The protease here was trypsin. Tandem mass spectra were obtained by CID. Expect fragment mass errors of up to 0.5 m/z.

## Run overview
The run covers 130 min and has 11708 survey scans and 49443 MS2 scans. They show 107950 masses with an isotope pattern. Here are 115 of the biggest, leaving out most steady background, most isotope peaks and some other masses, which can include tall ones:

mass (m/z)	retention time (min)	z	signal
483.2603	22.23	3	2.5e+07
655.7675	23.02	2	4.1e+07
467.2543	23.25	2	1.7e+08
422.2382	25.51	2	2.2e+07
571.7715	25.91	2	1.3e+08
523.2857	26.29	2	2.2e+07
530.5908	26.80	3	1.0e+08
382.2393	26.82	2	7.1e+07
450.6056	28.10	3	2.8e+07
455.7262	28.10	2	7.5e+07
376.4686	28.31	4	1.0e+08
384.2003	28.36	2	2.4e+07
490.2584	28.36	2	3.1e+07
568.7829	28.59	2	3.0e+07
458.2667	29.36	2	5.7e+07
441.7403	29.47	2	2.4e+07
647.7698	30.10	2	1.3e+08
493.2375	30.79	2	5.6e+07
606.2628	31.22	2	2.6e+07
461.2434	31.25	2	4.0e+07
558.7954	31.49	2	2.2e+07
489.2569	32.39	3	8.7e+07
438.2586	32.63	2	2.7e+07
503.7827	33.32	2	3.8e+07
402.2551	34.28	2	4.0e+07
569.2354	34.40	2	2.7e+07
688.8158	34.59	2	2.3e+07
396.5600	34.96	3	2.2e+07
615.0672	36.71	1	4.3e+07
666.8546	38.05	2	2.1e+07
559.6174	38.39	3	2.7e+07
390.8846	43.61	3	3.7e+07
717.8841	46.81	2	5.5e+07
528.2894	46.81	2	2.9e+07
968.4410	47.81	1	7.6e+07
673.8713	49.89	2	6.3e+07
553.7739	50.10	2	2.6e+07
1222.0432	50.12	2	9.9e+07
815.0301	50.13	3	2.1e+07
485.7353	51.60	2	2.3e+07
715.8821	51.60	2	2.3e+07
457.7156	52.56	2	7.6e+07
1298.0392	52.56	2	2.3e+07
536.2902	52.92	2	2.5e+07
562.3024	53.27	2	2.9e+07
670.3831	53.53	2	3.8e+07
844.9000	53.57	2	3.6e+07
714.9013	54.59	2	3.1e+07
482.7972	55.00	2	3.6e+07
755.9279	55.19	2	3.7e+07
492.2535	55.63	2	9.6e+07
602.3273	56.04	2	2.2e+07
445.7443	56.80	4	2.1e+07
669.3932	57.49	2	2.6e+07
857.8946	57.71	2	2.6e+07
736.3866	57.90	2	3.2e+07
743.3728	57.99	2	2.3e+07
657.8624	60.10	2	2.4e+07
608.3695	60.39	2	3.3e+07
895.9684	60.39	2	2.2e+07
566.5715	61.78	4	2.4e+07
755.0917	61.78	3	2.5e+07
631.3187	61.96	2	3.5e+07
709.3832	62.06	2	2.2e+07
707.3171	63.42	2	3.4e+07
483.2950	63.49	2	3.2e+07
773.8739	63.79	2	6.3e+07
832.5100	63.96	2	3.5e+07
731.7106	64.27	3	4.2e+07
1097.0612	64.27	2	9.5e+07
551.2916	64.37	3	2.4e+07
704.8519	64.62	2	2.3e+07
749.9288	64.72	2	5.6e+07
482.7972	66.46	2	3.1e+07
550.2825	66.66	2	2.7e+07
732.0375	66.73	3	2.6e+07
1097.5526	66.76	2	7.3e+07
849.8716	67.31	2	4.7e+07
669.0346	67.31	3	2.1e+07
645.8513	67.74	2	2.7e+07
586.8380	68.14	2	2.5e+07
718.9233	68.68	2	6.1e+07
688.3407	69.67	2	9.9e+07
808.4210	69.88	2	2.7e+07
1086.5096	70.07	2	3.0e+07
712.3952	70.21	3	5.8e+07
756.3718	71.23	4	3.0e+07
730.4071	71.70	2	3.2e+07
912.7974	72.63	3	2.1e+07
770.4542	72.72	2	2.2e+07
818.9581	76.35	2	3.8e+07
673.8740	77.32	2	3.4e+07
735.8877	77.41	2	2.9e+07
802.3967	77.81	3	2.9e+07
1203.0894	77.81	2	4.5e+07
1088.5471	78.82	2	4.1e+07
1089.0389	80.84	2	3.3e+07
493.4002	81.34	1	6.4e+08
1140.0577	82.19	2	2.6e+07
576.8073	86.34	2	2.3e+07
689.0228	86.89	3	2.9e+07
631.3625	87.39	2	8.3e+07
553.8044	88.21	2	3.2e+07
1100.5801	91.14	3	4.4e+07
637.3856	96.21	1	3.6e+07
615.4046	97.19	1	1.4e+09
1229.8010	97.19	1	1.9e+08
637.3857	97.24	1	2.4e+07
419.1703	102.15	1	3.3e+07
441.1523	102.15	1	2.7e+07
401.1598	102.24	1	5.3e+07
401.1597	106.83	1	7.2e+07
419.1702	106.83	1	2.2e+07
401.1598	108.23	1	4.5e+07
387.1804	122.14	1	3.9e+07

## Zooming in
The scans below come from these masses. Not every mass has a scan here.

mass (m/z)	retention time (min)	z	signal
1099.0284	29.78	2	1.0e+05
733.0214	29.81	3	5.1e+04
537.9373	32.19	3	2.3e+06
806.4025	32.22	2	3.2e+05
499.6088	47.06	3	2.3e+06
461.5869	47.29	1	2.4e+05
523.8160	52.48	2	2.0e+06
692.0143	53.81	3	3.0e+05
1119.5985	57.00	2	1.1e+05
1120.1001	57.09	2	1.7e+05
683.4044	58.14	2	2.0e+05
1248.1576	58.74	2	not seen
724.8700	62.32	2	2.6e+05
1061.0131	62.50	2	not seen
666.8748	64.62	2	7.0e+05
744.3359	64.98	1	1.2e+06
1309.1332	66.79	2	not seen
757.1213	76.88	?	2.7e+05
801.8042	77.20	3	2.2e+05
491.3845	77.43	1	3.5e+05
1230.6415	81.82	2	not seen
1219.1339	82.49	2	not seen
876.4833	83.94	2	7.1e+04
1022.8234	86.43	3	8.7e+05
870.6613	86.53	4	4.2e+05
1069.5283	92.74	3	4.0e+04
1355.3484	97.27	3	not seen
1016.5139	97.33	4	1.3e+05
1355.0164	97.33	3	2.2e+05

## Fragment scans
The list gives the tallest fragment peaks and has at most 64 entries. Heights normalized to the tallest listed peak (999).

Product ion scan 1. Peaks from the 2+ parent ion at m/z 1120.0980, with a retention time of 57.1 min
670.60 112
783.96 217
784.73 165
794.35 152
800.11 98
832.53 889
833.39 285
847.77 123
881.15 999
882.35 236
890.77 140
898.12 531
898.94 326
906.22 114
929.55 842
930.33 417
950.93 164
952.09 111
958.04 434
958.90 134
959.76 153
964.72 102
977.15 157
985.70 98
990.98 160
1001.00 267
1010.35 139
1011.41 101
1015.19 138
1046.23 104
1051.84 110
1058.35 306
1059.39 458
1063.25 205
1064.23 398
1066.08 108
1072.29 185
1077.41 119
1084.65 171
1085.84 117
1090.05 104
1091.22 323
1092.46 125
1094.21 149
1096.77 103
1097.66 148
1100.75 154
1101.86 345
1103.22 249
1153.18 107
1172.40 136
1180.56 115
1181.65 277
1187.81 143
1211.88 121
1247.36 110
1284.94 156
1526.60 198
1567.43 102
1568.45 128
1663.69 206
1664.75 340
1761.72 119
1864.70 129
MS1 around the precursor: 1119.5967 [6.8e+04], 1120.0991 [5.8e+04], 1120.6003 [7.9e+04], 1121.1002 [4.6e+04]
Peptide: IPIGPPPPPSGGLPGTLNSDQAR via the M+1 peak [toss-up, 60%]; or IPIGPPPPPSGGLPGTLN[Deamidated]SDQAR [long shot, 25%]
The extra dalton could be deamidation or an isotope peak.
Assigned peaks, assuming the first: 783.96 = y16 2+, 832.53 = y17 2+, 881.15 = y18 2+, 929.55 = y19 2+, 958.04 = y20 2+, 1058.35 = y10, 1063.25 = y22 2+, 1180.56 = b13, 1663.69 = y17

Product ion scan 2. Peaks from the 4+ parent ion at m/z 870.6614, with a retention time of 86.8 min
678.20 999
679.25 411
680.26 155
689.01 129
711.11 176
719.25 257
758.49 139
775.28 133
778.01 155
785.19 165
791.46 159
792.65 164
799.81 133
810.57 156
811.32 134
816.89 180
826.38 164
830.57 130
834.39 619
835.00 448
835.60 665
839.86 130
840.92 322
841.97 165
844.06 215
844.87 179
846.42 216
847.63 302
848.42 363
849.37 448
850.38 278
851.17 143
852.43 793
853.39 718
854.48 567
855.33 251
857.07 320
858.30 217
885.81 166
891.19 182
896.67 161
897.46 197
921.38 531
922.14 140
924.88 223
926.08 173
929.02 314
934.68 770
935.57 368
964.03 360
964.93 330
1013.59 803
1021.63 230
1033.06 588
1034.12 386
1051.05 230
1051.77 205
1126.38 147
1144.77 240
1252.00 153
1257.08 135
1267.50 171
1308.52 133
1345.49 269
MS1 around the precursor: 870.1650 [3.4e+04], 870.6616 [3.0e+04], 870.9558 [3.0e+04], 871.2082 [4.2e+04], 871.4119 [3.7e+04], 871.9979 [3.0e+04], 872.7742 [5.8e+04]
Peptide: VLDFC[Carbamidomethyl]SHHPESLNTFAWLFDDVGIPQDYR via the M+1 peak [likely, 80%]
Assigned peaks: 678.20 = y5, 679.25 = y5 isotope, 791.46 = y6, 848.42 = y7, 921.38 = y15 2+, 934.68 = b24 3+, 1021.63 = b17 2+

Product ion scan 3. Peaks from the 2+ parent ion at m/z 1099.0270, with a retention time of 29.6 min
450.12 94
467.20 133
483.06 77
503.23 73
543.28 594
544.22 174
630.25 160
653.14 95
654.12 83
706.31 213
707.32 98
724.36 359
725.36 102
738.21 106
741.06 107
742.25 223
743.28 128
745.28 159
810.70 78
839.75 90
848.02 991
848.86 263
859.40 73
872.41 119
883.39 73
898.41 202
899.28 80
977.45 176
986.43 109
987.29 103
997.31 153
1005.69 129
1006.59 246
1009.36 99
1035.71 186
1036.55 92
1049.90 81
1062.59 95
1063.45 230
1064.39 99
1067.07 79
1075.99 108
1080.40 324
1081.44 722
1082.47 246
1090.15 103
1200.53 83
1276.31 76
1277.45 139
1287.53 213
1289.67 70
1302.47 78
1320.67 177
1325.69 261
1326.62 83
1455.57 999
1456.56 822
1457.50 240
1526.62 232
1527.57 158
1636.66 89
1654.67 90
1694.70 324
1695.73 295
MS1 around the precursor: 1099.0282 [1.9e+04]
Peptide: SVGSATPAAPASVDNQNSPPSSR [near certain, 99%]
Assigned peaks: 503.23 = b6, 543.28 = y5, 544.22 = y5 isotope, 630.25 = y6, 724.36 = b9-H2O, 725.36 = b9-H2O isotope, 742.25 = b9, 743.28 = b9 isotope, 848.02 = y17 2+, 872.41 = y8, 898.41 = y18 2+, 977.45 = y20 2+, 986.43 = y9, 1090.15 = precursor-H2O 2+, 1200.53 = y11, 1287.53 = y12, 1325.69 = b15, 1326.62 = b15 isotope, 1455.57 = y14, 1456.56 = y14 isotope, 1526.62 = y15, 1527.57 = y15 isotope, 1636.66 = b18-H2O, 1654.67 = b18, 1694.70 = y17, 1695.73 = y17 isotope

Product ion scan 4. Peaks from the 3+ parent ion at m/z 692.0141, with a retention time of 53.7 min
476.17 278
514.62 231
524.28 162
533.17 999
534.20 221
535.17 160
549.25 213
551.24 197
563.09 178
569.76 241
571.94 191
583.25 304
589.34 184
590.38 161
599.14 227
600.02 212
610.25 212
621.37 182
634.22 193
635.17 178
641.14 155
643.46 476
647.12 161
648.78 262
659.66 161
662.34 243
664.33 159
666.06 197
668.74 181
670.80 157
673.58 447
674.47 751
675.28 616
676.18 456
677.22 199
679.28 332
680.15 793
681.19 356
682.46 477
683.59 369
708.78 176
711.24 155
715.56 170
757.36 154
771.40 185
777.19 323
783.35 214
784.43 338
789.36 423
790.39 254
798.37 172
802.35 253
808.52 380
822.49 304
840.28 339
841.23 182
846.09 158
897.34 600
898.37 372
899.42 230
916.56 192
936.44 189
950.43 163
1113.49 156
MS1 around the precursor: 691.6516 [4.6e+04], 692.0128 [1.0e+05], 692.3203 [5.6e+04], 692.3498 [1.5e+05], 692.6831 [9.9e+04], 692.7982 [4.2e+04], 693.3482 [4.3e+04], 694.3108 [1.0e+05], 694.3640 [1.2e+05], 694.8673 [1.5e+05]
Peptide: YKDGVLIAADMGGSYGSTLR [near certain, 99%]
Assigned peaks: 476.17 = y4, 514.62 = y10 2+ or b10-H2O 2+, 533.17 = y5, 534.20 = y5 isotope, 563.09 = b5, 589.34 = b11 2+, 643.46 = y13 2+, 771.40 = b15 2+ or b7-H2O, 783.35 = y7, 789.36 = b7, 790.39 = b7 isotope, 840.28 = y8, 841.23 = y8 isotope, 897.34 = y9, 898.37 = y9 isotope, 950.43 = b19 2+

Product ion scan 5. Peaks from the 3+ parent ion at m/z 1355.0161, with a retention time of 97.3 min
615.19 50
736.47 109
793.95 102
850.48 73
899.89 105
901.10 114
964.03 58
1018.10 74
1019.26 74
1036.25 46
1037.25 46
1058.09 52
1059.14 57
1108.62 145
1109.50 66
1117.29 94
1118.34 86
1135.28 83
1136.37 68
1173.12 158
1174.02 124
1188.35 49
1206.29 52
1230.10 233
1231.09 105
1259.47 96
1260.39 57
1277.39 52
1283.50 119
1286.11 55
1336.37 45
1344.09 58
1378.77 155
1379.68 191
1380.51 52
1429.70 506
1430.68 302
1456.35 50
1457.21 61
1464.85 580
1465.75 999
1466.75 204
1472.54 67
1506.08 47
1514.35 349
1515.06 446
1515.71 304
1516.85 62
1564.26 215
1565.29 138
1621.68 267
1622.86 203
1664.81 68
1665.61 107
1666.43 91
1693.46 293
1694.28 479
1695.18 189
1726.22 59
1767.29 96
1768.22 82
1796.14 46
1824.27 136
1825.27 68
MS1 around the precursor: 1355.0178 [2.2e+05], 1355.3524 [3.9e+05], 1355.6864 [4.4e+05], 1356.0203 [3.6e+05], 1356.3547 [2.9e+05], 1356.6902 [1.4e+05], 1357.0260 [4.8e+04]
Peptide: TDAEGGFGSDVVATANILETSTQVIDGRPYYFVTVLTR [near certain, 99%]
Assigned peaks: 736.47 = y12 2+, 793.95 = y13 2+, 850.48 = y14 2+, 899.89 = y15 2+, 964.03 = y16 2+, 1036.25 = b11, 1058.09 = y18 2+, 1108.62 = y19 2+, 1135.28 = b12, 1136.37 = b12 isotope, 1173.12 = y20 2+, 1230.10 = y21 2+ or b25-H2O 2+, 1259.47 = y35 3+, 1286.11 = y22 2+, 1378.77 = y24 2+ or b15, 1429.70 = y25 2+, 1464.85 = y26 2+, 1514.35 = y27 2+, 1564.26 = y28 2+, 1621.68 = y29 2+, 1664.81 = y30 2+, 1693.46 = y31 2+, 1767.29 = y32 2+, 1824.27 = y34 2+

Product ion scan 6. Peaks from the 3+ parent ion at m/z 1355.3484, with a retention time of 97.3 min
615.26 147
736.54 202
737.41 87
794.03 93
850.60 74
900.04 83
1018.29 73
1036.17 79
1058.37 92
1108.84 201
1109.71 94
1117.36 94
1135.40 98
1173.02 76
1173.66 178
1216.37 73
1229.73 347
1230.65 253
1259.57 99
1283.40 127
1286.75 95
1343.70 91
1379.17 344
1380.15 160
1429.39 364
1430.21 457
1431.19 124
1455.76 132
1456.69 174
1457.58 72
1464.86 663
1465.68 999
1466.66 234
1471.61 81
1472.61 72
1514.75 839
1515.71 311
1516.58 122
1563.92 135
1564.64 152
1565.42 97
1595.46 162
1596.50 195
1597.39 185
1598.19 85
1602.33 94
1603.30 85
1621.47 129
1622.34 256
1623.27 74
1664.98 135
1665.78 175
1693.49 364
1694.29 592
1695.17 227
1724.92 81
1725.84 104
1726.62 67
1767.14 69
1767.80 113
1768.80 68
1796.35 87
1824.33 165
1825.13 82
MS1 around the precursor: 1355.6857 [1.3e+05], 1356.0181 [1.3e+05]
Peptide: TDAEGGFGSDVVATANILETSTQVIDGRPYYFVTVLTR via the M+1 peak [likely, 75%]; or TDAEGGFGSDVVATANILETSTQ[Deamidated]VIDGRPYYFVTVLTR [long shot, 10%]; or TDAEGGFGSDVVATAN[Deamidated]ILETSTQVIDGRPYYFVTVLTR [long shot, 5%]
Assigned peaks, assuming the first: 736.54 = y12 2+, 794.03 = y13 2+, 850.60 = y14 2+, 900.04 = y15 2+, 1036.17 = b11, 1058.37 = y18 2+, 1108.84 = y19 2+, 1117.36 = b12-H2O, 1135.40 = b12, 1173.02 = y20 2+, 1216.37 = y34 3+, 1229.73 = y21 2+, 1259.57 = y35 3+, 1343.70 = y23 2+, 1379.17 = y24 2+, 1429.39 = y25 2+, 1464.86 = y26 2+, 1471.61 = y12, 1472.61 = y12 isotope, 1514.75 = y27 2+, 1563.92 = y28 2+, 1621.47 = y29 2+, 1664.98 = y30 2+, 1693.49 = y31 2+, 1767.14 = y32 2+, 1824.33 = y34 2+

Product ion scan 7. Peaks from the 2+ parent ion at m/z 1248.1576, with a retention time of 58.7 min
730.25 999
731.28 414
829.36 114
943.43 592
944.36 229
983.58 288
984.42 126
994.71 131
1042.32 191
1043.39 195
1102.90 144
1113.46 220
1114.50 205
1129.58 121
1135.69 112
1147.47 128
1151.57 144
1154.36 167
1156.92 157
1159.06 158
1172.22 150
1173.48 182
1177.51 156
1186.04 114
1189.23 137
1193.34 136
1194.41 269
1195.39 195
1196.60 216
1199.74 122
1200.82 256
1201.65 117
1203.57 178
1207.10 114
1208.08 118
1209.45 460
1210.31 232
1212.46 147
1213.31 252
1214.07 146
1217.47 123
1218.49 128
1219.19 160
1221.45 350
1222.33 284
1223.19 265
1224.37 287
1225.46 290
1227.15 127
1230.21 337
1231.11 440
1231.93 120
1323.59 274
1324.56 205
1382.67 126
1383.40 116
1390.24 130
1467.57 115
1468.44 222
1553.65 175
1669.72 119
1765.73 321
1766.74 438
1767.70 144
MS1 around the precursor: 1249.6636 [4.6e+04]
Peptide: IISGVAEGVTTGSPIAVNVPNTDQR [very likely, 90%]
Assigned peaks: 730.25 = y6, 731.28 = y6 isotope, 829.36 = y7, 943.43 = y8, 944.36 = y8 isotope, 1042.32 = y9, 1113.46 = y10, 1323.59 = y12, 1324.56 = y12 isotope, 1382.67 = b15, 1467.57 = y14, 1669.72 = y16

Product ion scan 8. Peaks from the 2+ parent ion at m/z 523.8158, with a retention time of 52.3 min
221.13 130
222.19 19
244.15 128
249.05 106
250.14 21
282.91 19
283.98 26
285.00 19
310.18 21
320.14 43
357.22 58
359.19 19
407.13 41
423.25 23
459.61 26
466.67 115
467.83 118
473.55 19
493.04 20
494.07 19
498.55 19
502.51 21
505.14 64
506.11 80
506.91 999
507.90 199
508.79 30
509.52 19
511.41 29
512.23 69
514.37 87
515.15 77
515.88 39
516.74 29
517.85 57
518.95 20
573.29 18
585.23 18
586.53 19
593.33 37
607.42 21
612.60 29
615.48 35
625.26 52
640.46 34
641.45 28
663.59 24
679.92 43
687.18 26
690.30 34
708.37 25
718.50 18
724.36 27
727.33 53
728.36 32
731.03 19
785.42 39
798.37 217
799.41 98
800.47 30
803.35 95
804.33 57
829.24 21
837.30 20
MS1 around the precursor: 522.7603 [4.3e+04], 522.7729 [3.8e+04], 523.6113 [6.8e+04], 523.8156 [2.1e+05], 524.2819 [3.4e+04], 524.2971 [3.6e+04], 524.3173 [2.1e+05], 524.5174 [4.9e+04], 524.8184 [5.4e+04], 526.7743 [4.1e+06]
Peptide: TFASGILIPK [near certain, 99%]
Assigned peaks: 221.13 = a2, 244.15 = y2, 249.05 = b2, 320.14 = b3, 357.22 = y3, 407.13 = b4, 640.46 = y6, 690.30 = b7, 727.33 = y7, 728.36 = y7 isotope, 785.42 = b8-H2O, 798.37 = y8, 799.41 = y8 isotope, 803.35 = b8, 804.33 = b8 isotope

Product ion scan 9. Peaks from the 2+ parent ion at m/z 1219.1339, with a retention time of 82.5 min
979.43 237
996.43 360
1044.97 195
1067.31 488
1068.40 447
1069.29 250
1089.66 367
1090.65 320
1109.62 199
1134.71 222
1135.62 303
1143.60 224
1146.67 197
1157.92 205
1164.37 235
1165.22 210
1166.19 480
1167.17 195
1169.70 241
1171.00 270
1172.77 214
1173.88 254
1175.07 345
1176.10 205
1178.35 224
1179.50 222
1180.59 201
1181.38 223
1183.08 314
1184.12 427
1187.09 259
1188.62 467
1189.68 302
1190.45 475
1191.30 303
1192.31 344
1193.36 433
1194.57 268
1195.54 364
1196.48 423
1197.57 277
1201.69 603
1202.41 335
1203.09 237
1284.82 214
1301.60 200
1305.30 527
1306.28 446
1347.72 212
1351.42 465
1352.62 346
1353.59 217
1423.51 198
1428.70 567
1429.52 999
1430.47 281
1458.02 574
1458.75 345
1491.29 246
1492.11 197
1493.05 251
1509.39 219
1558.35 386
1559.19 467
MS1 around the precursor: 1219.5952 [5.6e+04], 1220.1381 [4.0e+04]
Peptide: GLLLLAEMSSAGNLATGDYTAAAVK [very likely, 90%]
Assigned peaks: 996.43 = y10, 1067.31 = y11, 1143.60 = b12, 1190.45 = y24 2+, 1351.42 = y14, 1423.51 = b15-H2O, 1509.39 = y16

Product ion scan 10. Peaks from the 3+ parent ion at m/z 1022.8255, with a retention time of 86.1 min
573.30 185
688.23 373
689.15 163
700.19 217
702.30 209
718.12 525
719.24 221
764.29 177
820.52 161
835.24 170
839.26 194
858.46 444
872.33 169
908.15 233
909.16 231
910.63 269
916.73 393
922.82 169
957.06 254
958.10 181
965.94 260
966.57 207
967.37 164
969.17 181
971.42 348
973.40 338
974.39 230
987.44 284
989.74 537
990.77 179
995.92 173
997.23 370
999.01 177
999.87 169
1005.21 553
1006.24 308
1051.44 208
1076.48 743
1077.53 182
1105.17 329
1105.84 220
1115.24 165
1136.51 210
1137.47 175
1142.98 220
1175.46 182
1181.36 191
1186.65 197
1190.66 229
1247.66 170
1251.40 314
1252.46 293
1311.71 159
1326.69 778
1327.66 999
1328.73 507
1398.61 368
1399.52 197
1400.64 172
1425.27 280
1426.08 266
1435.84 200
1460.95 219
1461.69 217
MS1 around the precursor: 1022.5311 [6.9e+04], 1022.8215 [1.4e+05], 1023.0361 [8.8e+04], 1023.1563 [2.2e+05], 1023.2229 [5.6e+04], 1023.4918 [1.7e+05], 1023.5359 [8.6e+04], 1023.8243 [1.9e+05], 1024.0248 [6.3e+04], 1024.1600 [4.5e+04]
Peptide: GFDPFGFAKPAEYLQFDYDGLDQNLAK [near certain, 99%]
Assigned peaks: 573.30 = y5, 688.23 = y6, 689.15 = y6 isotope, 764.29 = y13 2+, 820.52 = y14 2+, 835.24 = y22 3+ or b15 2+, 839.26 = b8, 858.46 = y8, 916.73 = y24 3+, 957.06 = b17-H2O 2+, 965.94 = b17 2+, 966.57 = y16 2+, 973.40 = y9, 974.39 = y9 isotope, 1105.17 = b19 2+, 1136.51 = y10, 1137.47 = y10 isotope, 1247.66 = b22 2+, 1251.40 = y11, 1252.46 = y11 isotope, 1311.71 = b23 2+, 1398.61 = y12, 1399.52 = y12 isotope, 1425.27 = b25 2+

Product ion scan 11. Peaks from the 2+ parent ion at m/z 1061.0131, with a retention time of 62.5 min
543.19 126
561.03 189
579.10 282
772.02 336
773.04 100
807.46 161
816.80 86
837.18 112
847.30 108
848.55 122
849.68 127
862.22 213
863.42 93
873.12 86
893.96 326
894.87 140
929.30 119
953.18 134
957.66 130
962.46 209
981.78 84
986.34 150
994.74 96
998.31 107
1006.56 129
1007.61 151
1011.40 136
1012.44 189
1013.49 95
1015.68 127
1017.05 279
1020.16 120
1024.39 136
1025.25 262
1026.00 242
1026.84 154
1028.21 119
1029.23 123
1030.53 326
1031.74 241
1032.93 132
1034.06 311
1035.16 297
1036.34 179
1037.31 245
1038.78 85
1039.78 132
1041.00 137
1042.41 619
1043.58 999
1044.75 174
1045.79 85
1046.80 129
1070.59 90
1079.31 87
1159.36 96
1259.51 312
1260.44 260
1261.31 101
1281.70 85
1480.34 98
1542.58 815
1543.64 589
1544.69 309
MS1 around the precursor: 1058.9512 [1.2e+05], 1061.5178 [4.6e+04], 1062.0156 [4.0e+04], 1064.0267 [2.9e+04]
Peptide: SSFDAAPADPTVDLNMQLTK [very likely, 90%]
Assigned peaks: 561.03 = b6-H2O, 579.10 = b6, 772.02 = y14 2+, 807.46 = y15 2+, 847.30 = y7, 862.22 = b9, 863.42 = b9 isotope, 962.46 = y8, 1042.41 = b11-H2O, 1159.36 = b12, 1259.51 = y11, 1260.44 = y11 isotope, 1542.58 = y14, 1543.64 = y14 isotope

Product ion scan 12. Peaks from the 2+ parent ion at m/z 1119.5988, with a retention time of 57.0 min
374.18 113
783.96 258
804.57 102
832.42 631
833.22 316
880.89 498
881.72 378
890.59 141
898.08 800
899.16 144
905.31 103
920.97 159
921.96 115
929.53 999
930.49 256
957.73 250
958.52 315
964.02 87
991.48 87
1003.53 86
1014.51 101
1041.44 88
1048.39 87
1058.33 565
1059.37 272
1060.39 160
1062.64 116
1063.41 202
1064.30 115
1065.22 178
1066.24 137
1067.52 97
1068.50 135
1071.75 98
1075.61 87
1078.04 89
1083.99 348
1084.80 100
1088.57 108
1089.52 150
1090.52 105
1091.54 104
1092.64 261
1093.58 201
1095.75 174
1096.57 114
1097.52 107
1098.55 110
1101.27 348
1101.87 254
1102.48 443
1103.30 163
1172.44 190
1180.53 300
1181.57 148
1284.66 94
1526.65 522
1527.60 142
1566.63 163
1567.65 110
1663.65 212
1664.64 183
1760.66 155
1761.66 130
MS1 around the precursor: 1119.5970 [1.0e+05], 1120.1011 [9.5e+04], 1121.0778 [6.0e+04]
Peptide: IPIGPPPPPSGGLPGTLNSDQAR [very likely, 90%]
Assigned peaks: 374.18 = y3, 783.96 = y16 2+, 832.42 = y17 2+, 880.89 = y18 2+, 929.53 = y19 2+, 1014.51 = y21 2+, 1041.44 = y10-NH3, 1058.33 = y10, 1059.37 = y10 isotope, 1067.52 = b12, 1180.53 = b13, 1181.57 = b13 isotope, 1566.63 = y16, 1567.65 = y16 isotope, 1663.65 = y17, 1664.64 = y17 isotope, 1760.66 = y18, 1761.66 = y18 isotope

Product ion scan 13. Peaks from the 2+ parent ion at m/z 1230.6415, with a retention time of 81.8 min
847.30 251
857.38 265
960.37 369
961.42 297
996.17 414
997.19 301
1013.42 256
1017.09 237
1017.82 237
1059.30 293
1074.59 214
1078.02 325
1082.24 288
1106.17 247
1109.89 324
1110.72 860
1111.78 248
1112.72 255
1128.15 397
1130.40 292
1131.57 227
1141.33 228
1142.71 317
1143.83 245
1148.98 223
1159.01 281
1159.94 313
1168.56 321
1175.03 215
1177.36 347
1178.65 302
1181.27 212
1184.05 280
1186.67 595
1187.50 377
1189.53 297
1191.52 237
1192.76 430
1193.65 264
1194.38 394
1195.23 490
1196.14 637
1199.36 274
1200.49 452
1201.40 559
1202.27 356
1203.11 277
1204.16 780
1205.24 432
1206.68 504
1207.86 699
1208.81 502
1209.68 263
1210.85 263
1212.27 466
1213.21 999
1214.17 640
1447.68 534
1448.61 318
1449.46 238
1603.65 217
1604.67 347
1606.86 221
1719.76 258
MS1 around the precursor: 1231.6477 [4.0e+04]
Peptide: ISTNVNLDGVDTSAILAEATSAVAK [long shot, 30%]; or ASGELVAIGRQWM[Oxidation]TSTRARPEK [long shot, 10%]
More than one sequence is compatible with the scan.
Assigned peaks, assuming the first: 847.30 = y9, 857.38 = b8, 960.37 = y10, 1013.42 = b10, 1130.40 = y23 2+, 1447.68 = y15, 1448.61 = y15 isotope, 1603.65 = y17

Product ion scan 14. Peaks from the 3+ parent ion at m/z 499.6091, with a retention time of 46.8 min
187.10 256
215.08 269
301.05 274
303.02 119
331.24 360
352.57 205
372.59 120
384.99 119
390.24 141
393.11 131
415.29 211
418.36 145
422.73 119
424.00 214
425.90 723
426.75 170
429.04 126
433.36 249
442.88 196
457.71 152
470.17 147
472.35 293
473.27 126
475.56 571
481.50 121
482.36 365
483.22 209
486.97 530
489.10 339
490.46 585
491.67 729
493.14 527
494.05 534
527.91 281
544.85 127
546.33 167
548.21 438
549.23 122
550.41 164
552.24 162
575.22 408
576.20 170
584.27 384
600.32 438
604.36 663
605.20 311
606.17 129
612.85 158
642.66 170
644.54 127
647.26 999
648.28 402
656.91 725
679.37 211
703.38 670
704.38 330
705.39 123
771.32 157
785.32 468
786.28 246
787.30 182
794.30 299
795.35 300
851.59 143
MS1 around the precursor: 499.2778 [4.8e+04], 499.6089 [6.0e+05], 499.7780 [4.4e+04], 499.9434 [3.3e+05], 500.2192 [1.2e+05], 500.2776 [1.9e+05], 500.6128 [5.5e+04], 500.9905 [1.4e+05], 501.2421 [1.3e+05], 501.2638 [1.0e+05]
Peptide: RFEDVFVDTLKK [near certain, 98%]
Assigned peaks: 425.90 = y7 2+, 475.56 = y8 2+, 546.33 = b9-H2O 2+, 548.21 = b4, 549.23 = b4 isotope, 604.36 = y5, 605.20 = y5 isotope, 647.26 = b5, 648.28 = b5 isotope, 703.38 = y6, 704.38 = y6 isotope, 794.30 = b6

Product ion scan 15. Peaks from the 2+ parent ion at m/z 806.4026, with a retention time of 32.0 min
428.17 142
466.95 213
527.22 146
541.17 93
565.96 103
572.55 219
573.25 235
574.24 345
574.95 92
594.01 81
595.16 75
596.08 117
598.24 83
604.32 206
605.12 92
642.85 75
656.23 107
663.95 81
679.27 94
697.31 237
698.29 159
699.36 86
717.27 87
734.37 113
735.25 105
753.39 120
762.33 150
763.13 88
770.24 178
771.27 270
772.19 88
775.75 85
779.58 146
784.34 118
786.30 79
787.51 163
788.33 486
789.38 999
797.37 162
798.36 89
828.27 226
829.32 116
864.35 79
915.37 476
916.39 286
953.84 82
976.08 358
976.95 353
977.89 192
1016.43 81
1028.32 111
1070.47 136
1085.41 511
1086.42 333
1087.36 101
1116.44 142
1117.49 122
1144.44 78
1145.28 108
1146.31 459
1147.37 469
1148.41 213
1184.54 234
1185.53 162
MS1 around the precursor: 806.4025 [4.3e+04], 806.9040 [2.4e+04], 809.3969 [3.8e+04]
Peptide: AGAEVVGISGDDVASHK [near certain, 99%]
Assigned peaks: 428.17 = b5, 527.22 = b6, 541.17 = y5, 656.23 = y6, 679.27 = b8-H2O, 697.31 = b8, 771.27 = y7, 772.19 = y7 isotope, 784.34 = b9, 797.37 = precursor-H2O 2+, 828.27 = y8, 829.32 = y8 isotope, 915.37 = y9, 916.39 = y9 isotope, 1028.32 = y10, 1085.41 = y11, 1086.42 = y11 isotope, 1184.54 = y12, 1185.53 = y12 isotope

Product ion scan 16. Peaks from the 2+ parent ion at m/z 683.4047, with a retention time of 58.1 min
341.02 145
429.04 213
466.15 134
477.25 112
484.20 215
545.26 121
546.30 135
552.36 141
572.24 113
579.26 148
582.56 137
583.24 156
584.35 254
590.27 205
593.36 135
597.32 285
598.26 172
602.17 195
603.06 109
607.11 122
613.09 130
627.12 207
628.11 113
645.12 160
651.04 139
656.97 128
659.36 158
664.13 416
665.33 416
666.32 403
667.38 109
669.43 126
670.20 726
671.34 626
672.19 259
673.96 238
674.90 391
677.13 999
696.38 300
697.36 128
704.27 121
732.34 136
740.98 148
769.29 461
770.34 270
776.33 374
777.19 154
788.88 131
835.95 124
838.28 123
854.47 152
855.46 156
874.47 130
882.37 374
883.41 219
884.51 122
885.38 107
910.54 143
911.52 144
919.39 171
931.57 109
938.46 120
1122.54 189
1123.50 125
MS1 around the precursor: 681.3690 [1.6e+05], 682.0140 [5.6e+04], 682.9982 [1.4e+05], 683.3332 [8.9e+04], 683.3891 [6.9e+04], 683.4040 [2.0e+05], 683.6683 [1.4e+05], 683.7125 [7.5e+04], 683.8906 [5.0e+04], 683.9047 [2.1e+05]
Peptide: VVLTAIVPDDVPK [near certain, 99%]
Assigned peaks: 466.15 = b5-H2O, 477.25 = y9 2+, 484.20 = b5, 579.26 = b6-H2O, 584.35 = y11 2+, 597.32 = b6, 670.20 = y6, 696.38 = b7, 697.36 = b7 isotope, 769.29 = y7, 770.34 = y7 isotope, 882.37 = y8, 883.41 = y8 isotope, 1122.54 = b11, 1123.50 = b11 isotope

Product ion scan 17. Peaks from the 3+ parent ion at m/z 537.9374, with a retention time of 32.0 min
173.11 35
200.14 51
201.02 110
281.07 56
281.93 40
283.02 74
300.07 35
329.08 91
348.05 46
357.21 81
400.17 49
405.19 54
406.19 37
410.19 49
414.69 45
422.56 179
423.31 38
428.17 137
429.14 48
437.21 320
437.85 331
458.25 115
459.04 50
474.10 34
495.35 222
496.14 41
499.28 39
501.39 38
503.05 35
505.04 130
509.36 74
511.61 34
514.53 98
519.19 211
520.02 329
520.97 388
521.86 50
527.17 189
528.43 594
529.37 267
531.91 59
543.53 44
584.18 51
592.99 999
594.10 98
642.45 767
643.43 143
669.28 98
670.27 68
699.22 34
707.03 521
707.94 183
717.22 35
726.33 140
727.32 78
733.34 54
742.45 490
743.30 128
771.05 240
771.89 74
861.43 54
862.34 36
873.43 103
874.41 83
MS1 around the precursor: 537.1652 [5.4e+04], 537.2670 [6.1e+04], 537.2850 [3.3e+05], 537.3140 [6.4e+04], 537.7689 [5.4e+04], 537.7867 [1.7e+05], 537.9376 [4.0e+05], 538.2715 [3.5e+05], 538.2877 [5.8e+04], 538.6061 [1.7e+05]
Peptide: AGAEVVGISGDDVASHK [near certain, 99%]
Assigned peaks: 200.14 = b3, 329.08 = b4, 410.19 = b5-H2O, 414.69 = y8 2+, 428.17 = b5, 429.14 = b5 isotope, 458.25 = y9 2+, 495.35 = y15 3+, 514.53 = y10 2+ or y16 3+, 527.17 = b6, 584.18 = b7, 592.99 = y12 2+, 642.45 = y13 2+, 707.03 = y14 2+, 742.45 = y15 2+, 771.05 = y16 2+ or y7

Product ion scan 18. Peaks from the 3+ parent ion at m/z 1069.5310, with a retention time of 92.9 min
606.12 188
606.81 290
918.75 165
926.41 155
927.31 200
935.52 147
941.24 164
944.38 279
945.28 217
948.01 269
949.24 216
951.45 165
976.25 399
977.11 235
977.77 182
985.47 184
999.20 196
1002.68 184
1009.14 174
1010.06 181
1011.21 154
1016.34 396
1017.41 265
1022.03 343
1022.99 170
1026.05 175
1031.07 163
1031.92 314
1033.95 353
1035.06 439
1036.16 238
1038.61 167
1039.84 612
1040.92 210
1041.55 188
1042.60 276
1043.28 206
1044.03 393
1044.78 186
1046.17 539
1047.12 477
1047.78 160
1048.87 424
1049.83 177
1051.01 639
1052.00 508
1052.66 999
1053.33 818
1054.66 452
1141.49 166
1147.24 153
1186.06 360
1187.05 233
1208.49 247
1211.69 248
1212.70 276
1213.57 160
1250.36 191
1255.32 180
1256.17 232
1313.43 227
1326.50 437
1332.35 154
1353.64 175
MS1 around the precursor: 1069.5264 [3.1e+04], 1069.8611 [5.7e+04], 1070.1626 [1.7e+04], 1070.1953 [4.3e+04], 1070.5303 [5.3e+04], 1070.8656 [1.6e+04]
Peptide: QMVTMFGMSELGPWALTDPAVQQSDVVLR [very likely, 90%]
Assigned peaks: 926.41 = b8 or y8-H2O, 941.24 = b17 2+, 944.38 = y8, 948.01 = y17 2+, 976.25 = y18 2+, 1211.69 = y11, 1255.32 = b11, 1326.50 = y12

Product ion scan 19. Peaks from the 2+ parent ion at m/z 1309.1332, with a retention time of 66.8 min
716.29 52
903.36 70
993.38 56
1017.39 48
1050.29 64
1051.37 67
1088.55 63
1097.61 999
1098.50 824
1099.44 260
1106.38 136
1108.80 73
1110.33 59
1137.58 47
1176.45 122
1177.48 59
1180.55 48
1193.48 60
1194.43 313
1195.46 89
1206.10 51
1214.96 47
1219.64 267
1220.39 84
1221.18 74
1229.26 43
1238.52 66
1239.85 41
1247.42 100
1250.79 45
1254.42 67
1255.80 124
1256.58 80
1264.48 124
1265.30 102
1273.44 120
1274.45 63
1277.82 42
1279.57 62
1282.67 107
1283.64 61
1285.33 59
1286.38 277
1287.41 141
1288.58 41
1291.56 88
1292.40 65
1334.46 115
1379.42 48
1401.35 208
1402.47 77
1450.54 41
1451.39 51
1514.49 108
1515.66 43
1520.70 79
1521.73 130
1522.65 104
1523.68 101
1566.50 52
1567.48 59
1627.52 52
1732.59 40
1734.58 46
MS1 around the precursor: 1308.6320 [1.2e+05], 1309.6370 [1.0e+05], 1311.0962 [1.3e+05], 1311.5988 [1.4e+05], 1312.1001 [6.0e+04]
Peptide: FNKVNYANVSTNNYALDEIQEVA via the M+1 peak [long shot, 35%]; or FNKVNYANVSTNN[Deamidated]YALDEIQEVA [long shot, 15%]
The extra dalton could be deamidation or an isotope peak.
Assigned peaks, assuming the first: 1137.58 = b10, 1238.52 = b11, 1264.48 = y11, 1265.30 = y11 isotope, 1334.46 = b12-H2O

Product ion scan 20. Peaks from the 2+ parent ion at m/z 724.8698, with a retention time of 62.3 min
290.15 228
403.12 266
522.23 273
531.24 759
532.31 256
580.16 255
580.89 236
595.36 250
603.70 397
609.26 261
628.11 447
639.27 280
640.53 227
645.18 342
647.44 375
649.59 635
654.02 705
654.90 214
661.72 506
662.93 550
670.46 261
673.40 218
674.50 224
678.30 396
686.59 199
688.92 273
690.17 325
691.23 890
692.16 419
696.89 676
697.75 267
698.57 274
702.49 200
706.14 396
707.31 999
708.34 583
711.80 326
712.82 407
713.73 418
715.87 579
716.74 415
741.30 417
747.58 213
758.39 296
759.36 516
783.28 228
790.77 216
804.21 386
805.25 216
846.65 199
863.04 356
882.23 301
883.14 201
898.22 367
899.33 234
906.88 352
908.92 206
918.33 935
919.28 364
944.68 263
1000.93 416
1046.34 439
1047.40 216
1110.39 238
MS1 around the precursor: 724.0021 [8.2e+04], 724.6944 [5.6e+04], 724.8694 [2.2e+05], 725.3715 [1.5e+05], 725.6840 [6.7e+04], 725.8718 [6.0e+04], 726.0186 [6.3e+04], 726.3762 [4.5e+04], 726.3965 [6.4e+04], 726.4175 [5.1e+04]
Peptide: AAFLQNLC[Carbamidomethyl]DQLR [near certain, 99%]
Assigned peaks: 290.15 = b3, 403.12 = b4, 531.24 = b5 or y4, 580.16 = y9 2+, 645.18 = b6, 654.02 = y10 2+, 691.23 = y5, 692.16 = y5 isotope, 715.87 = precursor-H2O 2+, 758.39 = b7, 804.21 = y6, 805.25 = y6 isotope, 918.33 = y7, 919.28 = y7 isotope, 1046.34 = y8, 1047.40 = y8 isotope

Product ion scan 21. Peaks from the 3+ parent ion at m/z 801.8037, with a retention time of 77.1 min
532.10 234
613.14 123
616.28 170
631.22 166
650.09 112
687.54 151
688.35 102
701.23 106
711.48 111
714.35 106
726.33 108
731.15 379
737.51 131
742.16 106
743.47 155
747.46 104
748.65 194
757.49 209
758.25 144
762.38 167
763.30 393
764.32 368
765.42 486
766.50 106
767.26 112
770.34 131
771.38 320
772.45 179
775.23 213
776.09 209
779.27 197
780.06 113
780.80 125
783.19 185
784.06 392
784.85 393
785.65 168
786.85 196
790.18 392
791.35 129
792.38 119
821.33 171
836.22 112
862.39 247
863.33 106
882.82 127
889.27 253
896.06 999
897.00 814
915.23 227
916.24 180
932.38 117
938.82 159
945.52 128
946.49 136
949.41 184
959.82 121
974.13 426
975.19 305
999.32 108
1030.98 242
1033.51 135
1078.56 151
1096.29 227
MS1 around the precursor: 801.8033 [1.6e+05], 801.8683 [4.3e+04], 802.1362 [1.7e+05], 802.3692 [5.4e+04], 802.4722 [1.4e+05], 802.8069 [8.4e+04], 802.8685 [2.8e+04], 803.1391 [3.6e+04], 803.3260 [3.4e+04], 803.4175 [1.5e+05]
Peptide: LVMLGVPNKPLELHVFSLIAGR [near certain, 99%]
Assigned peaks: 616.28 = y6, 726.33 = y13 2+, 731.15 = y20 3+, 763.30 = y7, 771.38 = b14 2+, 862.39 = y8, 863.33 = y8 isotope, 896.06 = y16 2+, 945.52 = y17 2+, 974.13 = y18 2+, 1096.29 = y20 2+

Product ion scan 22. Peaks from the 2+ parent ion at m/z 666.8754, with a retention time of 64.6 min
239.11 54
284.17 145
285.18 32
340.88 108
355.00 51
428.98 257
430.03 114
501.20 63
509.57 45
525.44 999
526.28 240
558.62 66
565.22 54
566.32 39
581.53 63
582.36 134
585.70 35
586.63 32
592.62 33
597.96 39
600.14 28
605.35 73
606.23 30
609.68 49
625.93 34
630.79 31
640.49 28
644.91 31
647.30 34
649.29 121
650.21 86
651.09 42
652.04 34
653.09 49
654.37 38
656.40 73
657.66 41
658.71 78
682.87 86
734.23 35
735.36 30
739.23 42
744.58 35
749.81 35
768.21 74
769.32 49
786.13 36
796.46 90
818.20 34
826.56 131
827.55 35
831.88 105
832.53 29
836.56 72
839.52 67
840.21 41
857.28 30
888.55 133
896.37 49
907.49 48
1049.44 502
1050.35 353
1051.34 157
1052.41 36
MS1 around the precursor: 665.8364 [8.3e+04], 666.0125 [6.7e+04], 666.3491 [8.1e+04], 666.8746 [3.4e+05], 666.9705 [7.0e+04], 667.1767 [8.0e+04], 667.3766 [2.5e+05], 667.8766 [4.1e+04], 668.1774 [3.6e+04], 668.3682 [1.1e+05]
Peptide: GLIPLAYDIETK [very likely, 90%]
Assigned peaks: 284.17 = b3, 525.44 = y9 2+, 565.22 = b6, 605.35 = y5, 606.23 = y5 isotope, 768.21 = y6, 839.52 = y7, 1049.44 = y9, 1050.35 = y9 isotope

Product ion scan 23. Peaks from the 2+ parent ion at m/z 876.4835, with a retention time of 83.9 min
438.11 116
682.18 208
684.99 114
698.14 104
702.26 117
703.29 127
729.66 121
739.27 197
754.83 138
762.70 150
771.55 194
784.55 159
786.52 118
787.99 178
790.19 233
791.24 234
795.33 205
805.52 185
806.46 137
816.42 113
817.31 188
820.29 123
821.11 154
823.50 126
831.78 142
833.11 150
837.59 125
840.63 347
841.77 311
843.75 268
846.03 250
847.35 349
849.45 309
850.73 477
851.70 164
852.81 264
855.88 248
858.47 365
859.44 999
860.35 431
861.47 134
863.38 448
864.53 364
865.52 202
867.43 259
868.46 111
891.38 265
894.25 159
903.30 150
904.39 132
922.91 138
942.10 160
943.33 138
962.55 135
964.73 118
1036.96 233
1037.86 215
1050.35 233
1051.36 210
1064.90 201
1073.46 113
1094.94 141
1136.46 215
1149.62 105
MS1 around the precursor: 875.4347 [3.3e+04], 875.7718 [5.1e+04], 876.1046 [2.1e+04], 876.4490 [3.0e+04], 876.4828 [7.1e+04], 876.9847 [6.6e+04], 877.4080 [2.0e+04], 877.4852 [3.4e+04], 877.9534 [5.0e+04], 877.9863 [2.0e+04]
Peptide: LPFSGTVFLSLNDLTK [very likely, 90%]
Assigned peaks: 702.26 = b7, 703.29 = y6, 790.19 = y7, 849.45 = b8, 867.43 = precursor-H2O 2+, 903.30 = y8, 962.55 = b9, 1050.35 = y9, 1149.62 = y10

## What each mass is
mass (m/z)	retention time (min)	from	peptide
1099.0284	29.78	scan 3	SVGSATPAAPASVDNQNSPPSSR
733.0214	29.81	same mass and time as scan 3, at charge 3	SVGSATPAAPASVDNQNSPPSSR
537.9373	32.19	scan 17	AGAEVVGISGDDVASHK
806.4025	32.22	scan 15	AGAEVVGISGDDVASHK
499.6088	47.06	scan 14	RFEDVFVDTLKK
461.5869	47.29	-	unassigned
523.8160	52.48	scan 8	TFASGILIPK
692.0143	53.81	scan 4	YKDGVLIAADMGGSYGSTLR
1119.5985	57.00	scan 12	IPIGPPPPPSGGLPGTLNSDQAR
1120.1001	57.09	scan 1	IPIGPPPPPSGGLPGTLNSDQAR via the M+1 peak (uncertain)
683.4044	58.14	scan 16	VVLTAIVPDDVPK
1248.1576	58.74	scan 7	IISGVAEGVTTGSPIAVNVPNTDQR
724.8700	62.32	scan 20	AAFLQNLC[Carbamidomethyl]DQLR
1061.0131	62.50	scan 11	SSFDAAPADPTVDLNMQLTK
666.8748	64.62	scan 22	GLIPLAYDIETK
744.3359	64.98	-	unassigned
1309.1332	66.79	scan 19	FNKVNYANVSTNNYALDEIQEVA via the M+1 peak (only a guess)
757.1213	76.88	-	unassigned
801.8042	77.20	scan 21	LVMLGVPNKPLELHVFSLIAGR
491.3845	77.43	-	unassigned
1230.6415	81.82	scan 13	ISTNVNLDGVDTSAILAEATSAVAK (only a guess)
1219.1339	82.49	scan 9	GLLLLAEMSSAGNLATGDYTAAAVK
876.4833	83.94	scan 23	LPFSGTVFLSLNDLTK
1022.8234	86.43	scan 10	GFDPFGFAKPAEYLQFDYDGLDQNLAK
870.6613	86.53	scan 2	VLDFC[Carbamidomethyl]SHHPESLNTFAWLFDDVGIPQDYR via the M+1 peak (uncertain)
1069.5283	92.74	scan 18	QMVTMFGMSELGPWALTDPAVQQSDVVLR
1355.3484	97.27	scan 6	TDAEGGFGSDVVATANILETSTQVIDGRPYYFVTVLTR via the M+1 peak (modification uncertain)
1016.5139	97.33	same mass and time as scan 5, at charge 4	TDAEGGFGSDVVATANILETSTQVIDGRPYYFVTVLTR
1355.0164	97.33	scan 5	TDAEGGFGSDVVATANILETSTQVIDGRPYYFVTVLTR